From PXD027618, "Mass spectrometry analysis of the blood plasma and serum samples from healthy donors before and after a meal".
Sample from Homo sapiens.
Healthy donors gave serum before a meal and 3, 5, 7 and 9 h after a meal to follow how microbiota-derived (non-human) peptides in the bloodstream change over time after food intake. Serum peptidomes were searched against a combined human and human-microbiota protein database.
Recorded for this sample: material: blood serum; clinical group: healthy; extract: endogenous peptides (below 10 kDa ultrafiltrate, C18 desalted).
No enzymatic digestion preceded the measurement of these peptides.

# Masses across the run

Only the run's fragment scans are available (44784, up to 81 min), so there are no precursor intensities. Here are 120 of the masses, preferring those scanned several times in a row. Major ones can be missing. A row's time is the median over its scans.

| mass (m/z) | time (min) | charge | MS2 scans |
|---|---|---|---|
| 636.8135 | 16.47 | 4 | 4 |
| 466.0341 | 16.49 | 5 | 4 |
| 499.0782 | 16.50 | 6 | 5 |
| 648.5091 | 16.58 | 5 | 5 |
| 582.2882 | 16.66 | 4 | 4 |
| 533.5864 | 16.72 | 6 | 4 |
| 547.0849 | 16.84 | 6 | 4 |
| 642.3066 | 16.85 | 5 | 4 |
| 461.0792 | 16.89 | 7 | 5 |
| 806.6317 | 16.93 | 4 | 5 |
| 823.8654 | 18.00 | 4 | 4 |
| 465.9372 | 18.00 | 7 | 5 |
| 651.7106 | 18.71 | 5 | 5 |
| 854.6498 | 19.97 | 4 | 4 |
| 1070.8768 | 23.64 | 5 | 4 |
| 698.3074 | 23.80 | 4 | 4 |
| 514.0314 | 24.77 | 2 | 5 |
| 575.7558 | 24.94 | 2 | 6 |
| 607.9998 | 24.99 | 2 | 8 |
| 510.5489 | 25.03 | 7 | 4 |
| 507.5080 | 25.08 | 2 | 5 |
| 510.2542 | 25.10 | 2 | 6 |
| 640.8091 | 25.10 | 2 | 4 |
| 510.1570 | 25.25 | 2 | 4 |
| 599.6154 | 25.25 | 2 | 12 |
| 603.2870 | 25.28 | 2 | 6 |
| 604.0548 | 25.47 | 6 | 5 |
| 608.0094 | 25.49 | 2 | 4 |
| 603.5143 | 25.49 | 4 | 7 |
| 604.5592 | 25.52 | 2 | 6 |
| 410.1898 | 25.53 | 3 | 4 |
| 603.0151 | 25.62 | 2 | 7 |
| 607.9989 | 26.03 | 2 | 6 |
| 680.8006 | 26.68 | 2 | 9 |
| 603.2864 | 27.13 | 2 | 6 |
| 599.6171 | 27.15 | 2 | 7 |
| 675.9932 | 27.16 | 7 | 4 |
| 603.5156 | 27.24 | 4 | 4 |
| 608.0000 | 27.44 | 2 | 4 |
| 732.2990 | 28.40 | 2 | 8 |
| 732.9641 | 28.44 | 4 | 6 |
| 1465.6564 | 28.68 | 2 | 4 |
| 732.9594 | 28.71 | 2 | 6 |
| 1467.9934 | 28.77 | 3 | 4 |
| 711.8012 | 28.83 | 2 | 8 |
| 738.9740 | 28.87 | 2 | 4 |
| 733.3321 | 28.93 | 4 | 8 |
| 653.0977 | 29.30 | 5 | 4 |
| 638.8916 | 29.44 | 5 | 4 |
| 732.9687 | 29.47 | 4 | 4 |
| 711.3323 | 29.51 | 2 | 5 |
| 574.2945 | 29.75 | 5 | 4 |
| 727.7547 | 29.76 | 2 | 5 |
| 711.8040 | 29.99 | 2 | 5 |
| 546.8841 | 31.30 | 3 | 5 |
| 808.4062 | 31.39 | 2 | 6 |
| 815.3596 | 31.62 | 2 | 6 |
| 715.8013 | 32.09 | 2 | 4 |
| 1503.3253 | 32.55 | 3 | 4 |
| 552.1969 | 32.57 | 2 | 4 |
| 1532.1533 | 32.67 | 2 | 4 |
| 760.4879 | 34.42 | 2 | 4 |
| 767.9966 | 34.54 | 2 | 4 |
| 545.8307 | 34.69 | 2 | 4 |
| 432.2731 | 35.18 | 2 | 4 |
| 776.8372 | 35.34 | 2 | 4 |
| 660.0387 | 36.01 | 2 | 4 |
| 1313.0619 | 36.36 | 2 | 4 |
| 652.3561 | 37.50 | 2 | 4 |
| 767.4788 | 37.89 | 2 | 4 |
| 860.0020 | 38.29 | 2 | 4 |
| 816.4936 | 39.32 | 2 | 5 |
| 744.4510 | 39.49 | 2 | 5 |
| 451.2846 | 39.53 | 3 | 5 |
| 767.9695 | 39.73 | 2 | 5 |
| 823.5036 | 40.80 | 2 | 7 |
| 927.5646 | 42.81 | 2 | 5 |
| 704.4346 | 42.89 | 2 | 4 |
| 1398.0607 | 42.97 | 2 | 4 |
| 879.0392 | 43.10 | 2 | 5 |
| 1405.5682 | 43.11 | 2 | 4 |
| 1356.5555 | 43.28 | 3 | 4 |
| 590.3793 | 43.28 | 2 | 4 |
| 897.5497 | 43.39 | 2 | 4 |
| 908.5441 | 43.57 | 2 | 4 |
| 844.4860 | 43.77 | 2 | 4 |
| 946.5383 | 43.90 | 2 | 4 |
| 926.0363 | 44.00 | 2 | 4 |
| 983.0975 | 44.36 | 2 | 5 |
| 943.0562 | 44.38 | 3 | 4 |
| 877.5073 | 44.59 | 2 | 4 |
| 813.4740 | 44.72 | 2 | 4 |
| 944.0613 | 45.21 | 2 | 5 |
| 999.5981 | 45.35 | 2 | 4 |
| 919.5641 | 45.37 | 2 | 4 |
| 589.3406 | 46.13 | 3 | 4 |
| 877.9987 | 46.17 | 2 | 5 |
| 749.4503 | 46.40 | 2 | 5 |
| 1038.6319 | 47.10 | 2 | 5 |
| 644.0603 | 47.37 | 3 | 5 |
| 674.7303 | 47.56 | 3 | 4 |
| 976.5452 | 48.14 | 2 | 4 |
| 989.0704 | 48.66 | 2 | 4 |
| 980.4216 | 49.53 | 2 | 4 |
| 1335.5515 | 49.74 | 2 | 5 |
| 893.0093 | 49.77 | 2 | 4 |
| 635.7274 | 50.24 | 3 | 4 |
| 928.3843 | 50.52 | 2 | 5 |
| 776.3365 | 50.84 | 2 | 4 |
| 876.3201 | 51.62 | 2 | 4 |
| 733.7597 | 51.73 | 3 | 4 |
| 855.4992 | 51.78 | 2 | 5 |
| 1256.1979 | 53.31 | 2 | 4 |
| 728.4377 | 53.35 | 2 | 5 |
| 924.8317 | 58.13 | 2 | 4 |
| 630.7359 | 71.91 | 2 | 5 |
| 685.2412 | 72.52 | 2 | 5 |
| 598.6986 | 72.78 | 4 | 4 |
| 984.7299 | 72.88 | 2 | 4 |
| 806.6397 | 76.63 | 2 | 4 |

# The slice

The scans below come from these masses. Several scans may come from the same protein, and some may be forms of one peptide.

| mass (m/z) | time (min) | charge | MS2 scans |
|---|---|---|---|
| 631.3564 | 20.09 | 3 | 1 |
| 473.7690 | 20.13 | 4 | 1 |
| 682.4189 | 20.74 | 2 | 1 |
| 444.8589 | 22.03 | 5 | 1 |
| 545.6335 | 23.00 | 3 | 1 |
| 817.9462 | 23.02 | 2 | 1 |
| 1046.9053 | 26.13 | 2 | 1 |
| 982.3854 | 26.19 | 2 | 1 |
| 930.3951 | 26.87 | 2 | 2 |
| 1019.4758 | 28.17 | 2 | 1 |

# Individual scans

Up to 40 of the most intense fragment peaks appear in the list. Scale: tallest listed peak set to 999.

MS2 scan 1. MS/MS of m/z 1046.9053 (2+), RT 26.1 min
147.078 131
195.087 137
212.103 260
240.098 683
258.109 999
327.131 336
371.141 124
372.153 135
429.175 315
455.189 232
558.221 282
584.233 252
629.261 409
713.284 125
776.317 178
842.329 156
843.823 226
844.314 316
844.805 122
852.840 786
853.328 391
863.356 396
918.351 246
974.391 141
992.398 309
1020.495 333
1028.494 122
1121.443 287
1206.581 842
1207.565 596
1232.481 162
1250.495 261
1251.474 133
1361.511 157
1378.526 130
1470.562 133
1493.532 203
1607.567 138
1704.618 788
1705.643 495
Match: EQMPNDQEEESFAEGHSE
Assignment confidence: very high
Competing matches: nothing close
From: Caveolae-associated protein 2 (CAVIN2, O95810)
Labelled peaks:
147.078 131 n/a
195.087 137 GH internal
212.103 260 PN internal
240.098 683 b2-H2O
258.109 999 b2
327.131 336 PND internal
371.141 124 b3-H2O
372.153 135 y3
429.175 315 y4
455.189 232 PNDQ internal
558.221 282 y5
584.233 252 PNDQE internal
629.261 409 y6
713.284 125 n/a
776.317 178 y7
842.329 156 n/a
843.823 226 y15-H2O 2+
844.314 316 y15-NH3 2+
844.805 122 n/a
852.840 786 y15 2+
853.328 391 n/a
863.356 396 y8
918.351 246 y16 2+
974.391 141 y9-H2O
992.398 309 y9
1020.495 333 n/a
1028.494 122 n/a
1121.443 287 y10
1206.581 842 n/a
1207.565 596 n/a
1232.481 162 y11-H2O
1250.495 261 y11
1251.474 133 n/a
1361.511 157 y12-NH3
1378.526 130 y12
1470.562 133 n/a
1493.532 203 n/a
1607.567 138 n/a
1704.618 788 b15-NH3
1705.643 495 n/a

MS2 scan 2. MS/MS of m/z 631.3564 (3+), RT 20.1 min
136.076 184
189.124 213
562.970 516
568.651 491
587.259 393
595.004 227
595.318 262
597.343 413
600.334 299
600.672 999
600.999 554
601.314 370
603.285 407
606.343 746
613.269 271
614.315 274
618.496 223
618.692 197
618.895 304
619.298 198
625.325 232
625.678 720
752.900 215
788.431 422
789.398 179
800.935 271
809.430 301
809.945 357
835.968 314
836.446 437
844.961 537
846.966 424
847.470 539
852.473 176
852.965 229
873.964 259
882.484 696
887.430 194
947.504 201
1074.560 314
Match: KAFSRQNIEKKMNKLG
Assignment confidence: high
Competing matches: nothing close
From: Caveolae-associated protein 2 (CAVIN2, O95810)
Labelled peaks:
136.076 184 n/a
189.124 213 y2
562.970 516 n/a
568.651 491 n/a
587.259 393 n/a
595.004 227 n/a
595.318 262 n/a
597.343 413 n/a
600.334 299 n/a
600.672 999 n/a
600.999 554 n/a
601.314 370 n/a
603.285 407 n/a
606.343 746 n/a
613.269 271 n/a
614.315 274 n/a
618.496 223 n/a
618.692 197 n/a
618.895 304 n/a
619.298 198 n/a
625.325 232 n/a
625.678 720 precursor-NH3 3+
752.900 215 n/a
788.431 422 b13 2+
789.398 179 n/a
800.935 271 n/a
809.430 301 n/a
809.945 357 n/a
835.968 314 n/a
836.446 437 n/a
844.961 537 n/a
846.966 424 y14 2+
847.470 539 y14 2+ 13C
852.473 176 b14 2+
852.965 229 n/a
873.964 259 y15-NH3 2+
882.484 696 y15 2+
887.430 194 n/a
947.504 201 n/a
1074.560 314 n/a

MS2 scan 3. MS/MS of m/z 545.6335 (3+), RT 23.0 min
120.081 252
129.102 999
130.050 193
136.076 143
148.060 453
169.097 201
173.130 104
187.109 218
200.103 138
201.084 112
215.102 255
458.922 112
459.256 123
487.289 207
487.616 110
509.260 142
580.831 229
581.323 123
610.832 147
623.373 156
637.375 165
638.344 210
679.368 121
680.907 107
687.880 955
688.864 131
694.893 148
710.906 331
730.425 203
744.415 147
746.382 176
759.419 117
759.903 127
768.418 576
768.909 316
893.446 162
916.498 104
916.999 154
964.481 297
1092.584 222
Match: VDSLKKAFSRQNIE
Assignment confidence: very high
Competing matches: nothing close
From: Caveolae-associated protein 2 (CAVIN2, O95810)
Labelled peaks:
120.081 252 F immonium
129.102 999 n/a
130.050 193 y1-H2O
136.076 143 n/a
148.060 453 y1
169.097 201 n/a
173.130 104 n/a
187.109 218 a2
200.103 138 n/a
201.084 112 n/a
215.102 255 b2
458.922 112 n/a
459.256 123 n/a
487.289 207 n/a
487.616 110 n/a
509.260 142 n/a
580.831 229 n/a
581.323 123 n/a
610.832 147 y10 2+
623.373 156 n/a
637.375 165 n/a
638.344 210 n/a
679.368 121 b12-NH3 2+
680.907 107 n/a
687.880 955 b12 2+
688.864 131 n/a
694.893 148 n/a
710.906 331 y12 2+
730.425 203 n/a
744.415 147 b13 2+
746.382 176 y6
759.419 117 y13-H2O 2+
759.903 127 y13-NH3 2+
768.418 576 y13 2+
768.909 316 n/a
893.446 162 y7
916.498 104 n/a
916.999 154 n/a
964.481 297 y8
1092.584 222 y9

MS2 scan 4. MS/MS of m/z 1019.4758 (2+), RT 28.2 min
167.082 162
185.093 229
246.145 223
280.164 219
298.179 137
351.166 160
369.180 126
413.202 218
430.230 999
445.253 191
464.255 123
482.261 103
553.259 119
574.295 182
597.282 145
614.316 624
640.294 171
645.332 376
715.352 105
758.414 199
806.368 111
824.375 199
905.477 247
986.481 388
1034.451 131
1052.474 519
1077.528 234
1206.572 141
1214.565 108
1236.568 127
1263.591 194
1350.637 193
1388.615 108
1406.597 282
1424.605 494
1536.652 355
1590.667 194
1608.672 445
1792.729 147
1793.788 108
Match: (-17.03)-QEKPSSPSPMPSSTPSPSLN
Assignment confidence: very high
Competing matches: nothing close
From: Caveolae-associated protein 2 (CAVIN2, O95810)
Labelled peaks:
167.082 162 PS-H2O internal
185.093 229 PS internal
246.145 223 y2
280.164 219 PSL-H2O internal
298.179 137 PSL internal
351.166 160 b3-H2O
369.180 126 b3
413.202 218 y4-NH3
430.230 999 y4
445.253 191 n/a
464.255 123 n/a
482.261 103 PSPSL internal
553.259 119 b5
574.295 182 n/a
597.282 145 y6-NH3
614.316 624 y6
640.294 171 b6
645.332 376 n/a
715.352 105 y7
758.414 199 n/a
806.368 111 b8-H2O
824.375 199 b8
905.477 247 n/a
986.481 388 y10
1034.451 131 b10-H2O
1052.474 519 b10
1077.528 234 n/a
1206.572 141 n/a
1214.565 108 y12
1236.568 127 b12
1263.591 194 n/a
1350.637 193 n/a
1388.615 108 n/a
1406.597 282 n/a
1424.605 494 n/a
1536.652 355 n/a
1590.667 194 n/a
1608.672 445 n/a
1792.729 147 n/a
1793.788 108 n/a

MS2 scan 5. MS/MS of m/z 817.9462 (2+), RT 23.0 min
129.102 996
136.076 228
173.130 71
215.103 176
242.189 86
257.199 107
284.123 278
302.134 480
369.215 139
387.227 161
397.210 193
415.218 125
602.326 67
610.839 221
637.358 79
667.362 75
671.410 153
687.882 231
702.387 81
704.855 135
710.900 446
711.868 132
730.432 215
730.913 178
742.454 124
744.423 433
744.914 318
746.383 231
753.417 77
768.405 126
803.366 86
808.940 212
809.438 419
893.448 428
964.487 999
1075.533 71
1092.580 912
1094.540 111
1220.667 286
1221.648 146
Same neutral mass as scan 3, at another charge and at about the same time. Shared peaks include scan 3's b13 2+, y6, y7, y8, y9, y10 2+, y12 2+ and y13 2+.
Match: VDSLKKAFSRQNIE
Assignment confidence: very high
Competing matches: nothing close
From: Caveolae-associated protein 2 (CAVIN2, O95810)
Labelled peaks:
129.102 996 n/a
136.076 228 n/a
173.130 71 n/a
215.103 176 b2
242.189 86 LK internal
257.199 107 KK internal
284.123 278 b3-H2O
302.134 480 b3
369.215 139 n/a
387.227 161 a4
397.210 193 b4-H2O
415.218 125 b4
602.326 67 y10-NH3 2+
610.839 221 y10 2+
637.358 79 n/a
667.362 75 n/a
671.410 153 b6
687.882 231 b12 2+
702.387 81 y12-NH3 2+
704.855 135 n/a
710.900 446 y12 2+
711.868 132 n/a
730.432 215 n/a
730.913 178 n/a
742.454 124 b7
744.423 433 b13 2+
744.914 318 n/a
746.383 231 y6
753.417 77 n/a
768.405 126 y13 2+
803.366 86 n/a
808.940 212 precursor-H2O 2+
809.438 419 precursor-NH3 2+
893.448 428 y7
964.487 999 y8
1075.533 71 y9-NH3
1092.580 912 y9
1094.540 111 n/a
1220.667 286 y10
1221.648 146 n/a

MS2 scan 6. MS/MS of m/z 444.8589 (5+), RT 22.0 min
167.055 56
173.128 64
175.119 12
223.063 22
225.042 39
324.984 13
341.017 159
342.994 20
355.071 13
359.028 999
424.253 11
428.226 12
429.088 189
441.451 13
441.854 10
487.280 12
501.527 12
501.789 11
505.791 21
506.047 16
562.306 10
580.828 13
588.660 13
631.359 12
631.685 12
Match: SLKKAFSRQNIEKKMNKLG
Assignment confidence: low
Competing matches: nothing close
From: Caveolae-associated protein 2 (CAVIN2, O95810), if the peptide is right
Labelled peaks:
167.055 56 n/a
173.128 64 a2
175.119 12 n/a
223.063 22 n/a
225.042 39 n/a
324.984 13 n/a
341.017 159 n/a
342.994 20 n/a
355.071 13 n/a
359.028 999 n/a
424.253 11 n/a
428.226 12 n/a
429.088 189 n/a
441.451 13 precursor-NH3 5+
441.854 10 n/a
487.280 12 n/a
501.527 12 n/a
501.789 11 n/a
505.791 21 n/a
506.047 16 n/a
562.306 10 y5
580.828 13 b10 2+
588.660 13 y15 3+
631.359 12 y16 3+
631.685 12 n/a

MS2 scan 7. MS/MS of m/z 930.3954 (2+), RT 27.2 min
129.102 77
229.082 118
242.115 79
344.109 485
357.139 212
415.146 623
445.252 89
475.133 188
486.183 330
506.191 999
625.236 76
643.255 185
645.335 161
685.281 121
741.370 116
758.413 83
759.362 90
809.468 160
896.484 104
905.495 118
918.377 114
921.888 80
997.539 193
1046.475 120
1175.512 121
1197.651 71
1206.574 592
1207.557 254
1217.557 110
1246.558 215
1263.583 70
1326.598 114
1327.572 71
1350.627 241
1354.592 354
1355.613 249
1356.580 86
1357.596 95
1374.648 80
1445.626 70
Match: (+42.01)-GEDAAQAEKFQHPGSDM
Assignment confidence: very high
Competing matches: nothing close
From: Caveolae-associated protein 2 (CAVIN2, O95810)
Labelled peaks:
129.102 77 n/a
229.082 118 b2
242.115 79 PGS internal
344.109 485 b3
357.139 212 PGSD internal
415.146 623 b4
445.252 89 n/a
475.133 188 n/a
486.183 330 b5
506.191 999 y5
625.236 76 y6-H2O
643.255 185 y6
645.335 161 n/a
685.281 121 b7
741.370 116 n/a
758.413 83 n/a
759.362 90 n/a
809.468 160 n/a
896.484 104 n/a
905.495 118 n/a
918.377 114 y8
921.888 80 precursor-NH3 2+
997.539 193 n/a
1046.475 120 y9
1175.512 121 y10
1197.651 71 n/a
1206.574 592 n/a
1207.557 254 n/a
1217.557 110 b11
1246.558 215 y11
1263.583 70 n/a
1326.598 114 a12
1327.572 71 n/a
1350.627 241 n/a
1354.592 354 b12
1355.613 249 n/a
1356.580 86 y12-H2O
1357.596 95 y12-NH3
1374.648 80 n/a
1445.626 70 n/a

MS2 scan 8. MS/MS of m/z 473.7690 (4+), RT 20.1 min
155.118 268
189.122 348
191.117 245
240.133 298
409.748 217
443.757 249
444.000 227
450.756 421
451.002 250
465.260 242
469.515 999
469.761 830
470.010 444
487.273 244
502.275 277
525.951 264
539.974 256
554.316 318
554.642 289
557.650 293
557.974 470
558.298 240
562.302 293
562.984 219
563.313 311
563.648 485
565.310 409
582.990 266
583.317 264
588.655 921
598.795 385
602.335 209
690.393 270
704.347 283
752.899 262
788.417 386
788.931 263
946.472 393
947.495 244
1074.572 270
Match: KAFSRQNIEKKMNKLG
Assignment confidence: high
Competing matches: nothing close
From: Caveolae-associated protein 2 (CAVIN2, O95810)
Labelled peaks:
155.118 268 n/a
189.122 348 y2
191.117 245 n/a
240.133 298 n/a
409.748 217 y7 2+
443.757 249 n/a
444.000 227 n/a
450.756 421 n/a
451.002 250 n/a
465.260 242 y8-H2O 2+
469.515 999 precursor-NH3 4+
469.761 830 n/a
470.010 444 n/a
487.273 244 n/a
502.275 277 KKMN internal
525.951 264 b13 3+
539.974 256 n/a
554.316 318 n/a
554.642 289 n/a
557.650 293 n/a
557.974 470 n/a
558.298 240 n/a
562.302 293 y5
562.984 219 n/a
563.313 311 n/a
563.648 485 n/a
565.310 409 n/a
582.990 266 n/a
583.317 264 n/a
588.655 921 y15 3+
598.795 385 n/a
602.335 209 n/a
690.393 270 y6
704.347 283 n/a
752.899 262 n/a
788.417 386 b13 2+
788.931 263 n/a
946.472 393 n/a
947.495 244 n/a
1074.572 270 b9

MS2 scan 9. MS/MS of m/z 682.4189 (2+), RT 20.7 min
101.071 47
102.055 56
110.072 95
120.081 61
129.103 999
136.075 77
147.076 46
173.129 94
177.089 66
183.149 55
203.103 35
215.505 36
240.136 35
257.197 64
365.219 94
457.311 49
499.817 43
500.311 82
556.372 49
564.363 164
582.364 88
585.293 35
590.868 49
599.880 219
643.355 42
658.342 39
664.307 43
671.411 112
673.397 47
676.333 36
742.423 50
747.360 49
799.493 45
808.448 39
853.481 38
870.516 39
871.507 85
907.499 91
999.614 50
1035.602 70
Match: SLKKVDSLKKAF
Assignment confidence: very high
Competing matches: nothing close
From: Caveolae-associated protein 2 (CAVIN2, O95810)
Labelled peaks:
101.071 47 n/a
102.055 56 n/a
110.072 95 n/a
120.081 61 F immonium
129.103 999 n/a
136.075 77 n/a
147.076 46 n/a
173.129 94 a2
177.089 66 n/a
183.149 55 n/a
203.103 35 n/a
215.505 36 n/a
240.136 35 n/a
257.197 64 n/a
365.219 94 y3
457.311 49 b4
499.817 43 n/a
500.311 82 b9 2+
556.372 49 b5
564.363 164 b10 2+
582.364 88 y10 2+
585.293 35 n/a
590.868 49 b11-H2O 2+
599.880 219 b11 2+
643.355 42 n/a
658.342 39 n/a
664.307 43 n/a
671.411 112 b6
673.397 47 n/a
676.333 36 n/a
742.423 50 n/a
747.360 49 n/a
799.493 45 n/a
808.448 39 y7
853.481 38 n/a
870.516 39 n/a
871.507 85 n/a
907.499 91 n/a
999.614 50 b9
1035.602 70 y9

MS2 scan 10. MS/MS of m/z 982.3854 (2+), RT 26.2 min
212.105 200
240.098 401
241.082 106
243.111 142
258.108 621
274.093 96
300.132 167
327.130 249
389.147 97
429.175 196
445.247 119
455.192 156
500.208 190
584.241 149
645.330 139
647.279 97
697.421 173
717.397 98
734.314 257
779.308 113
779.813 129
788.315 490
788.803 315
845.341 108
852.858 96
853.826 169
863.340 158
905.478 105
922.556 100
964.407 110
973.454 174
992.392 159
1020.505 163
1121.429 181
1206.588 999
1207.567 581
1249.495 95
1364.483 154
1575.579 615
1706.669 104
Against scan 1, the neutral mass is about 129.04 Da lighter. Shared peaks include scan 1's b2. Shifted by that mass: that scan's y3 to 243.111 (y2 here), y4 to 300.132 (y3 here), y5 to 429.175 (y4 here), y7 to 647.279 (y6 here), y8 to 734.314 (y7 here).
Match: EQMPNDQEEESFAEGHS
Assignment confidence: very high
Competing matches: nothing close
From: Caveolae-associated protein 2 (CAVIN2, O95810)
Labelled peaks:
212.105 200 PN internal
240.098 401 b2-H2O
241.082 106 b2-NH3
243.111 142 y2
258.108 621 b2
274.093 96 n/a
300.132 167 y3
327.130 249 PND internal
389.147 97 b3
429.175 196 y4
445.247 119 n/a
455.192 156 PNDQ internal
500.208 190 y5
584.241 149 n/a
645.330 139 n/a
647.279 97 y6
697.421 173 n/a
717.397 98 n/a
734.314 257 y7
779.308 113 y14-H2O 2+
779.813 129 y14-NH3 2+
788.315 490 y14 2+
788.803 315 n/a
845.341 108 y8-H2O
852.858 96 n/a
853.826 169 y15 2+
863.340 158 y8
905.478 105 n/a
922.556 100 n/a
964.407 110 n/a
973.454 174 n/a
992.392 159 y9
1020.505 163 n/a
1121.429 181 y10
1206.588 999 n/a
1207.567 581 n/a
1249.495 95 y11
1364.483 154 n/a
1575.579 615 n/a
1706.669 104 y15

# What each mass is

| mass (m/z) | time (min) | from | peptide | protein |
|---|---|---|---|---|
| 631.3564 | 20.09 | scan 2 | KAFSRQNIEKKMNKLG | CAVIN2 |
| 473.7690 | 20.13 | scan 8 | KAFSRQNIEKKMNKLG | CAVIN2 |
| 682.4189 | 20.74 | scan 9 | SLKKVDSLKKAF | CAVIN2 |
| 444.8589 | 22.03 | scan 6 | SLKKAFSRQNIEKKMNKLG (uncertain) | CAVIN2, if the peptide is right |
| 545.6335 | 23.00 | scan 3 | VDSLKKAFSRQNIE | CAVIN2 |
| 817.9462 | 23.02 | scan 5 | VDSLKKAFSRQNIE | CAVIN2 |
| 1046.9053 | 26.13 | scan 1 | EQMPNDQEEESFAEGHSE | CAVIN2 |
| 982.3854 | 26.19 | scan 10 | EQMPNDQEEESFAEGHS | CAVIN2 |
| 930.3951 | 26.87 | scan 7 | (+42.01)-GEDAAQAEKFQHPGSDM | CAVIN2 |
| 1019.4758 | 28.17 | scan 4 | (-17.03)-QEKPSSPSPMPSSTPSPSLN | CAVIN2 |

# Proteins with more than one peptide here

- Scans 1, 2, 3, 4, 5, 7, 8, 9 and 10: 7 peptides of Caveolae-associated protein 2 (CAVIN2, O95810). These scans cover residues 2-18, 20-39, 235-259 and 322-339 of its 425 residues. Scan 6 may belong here too.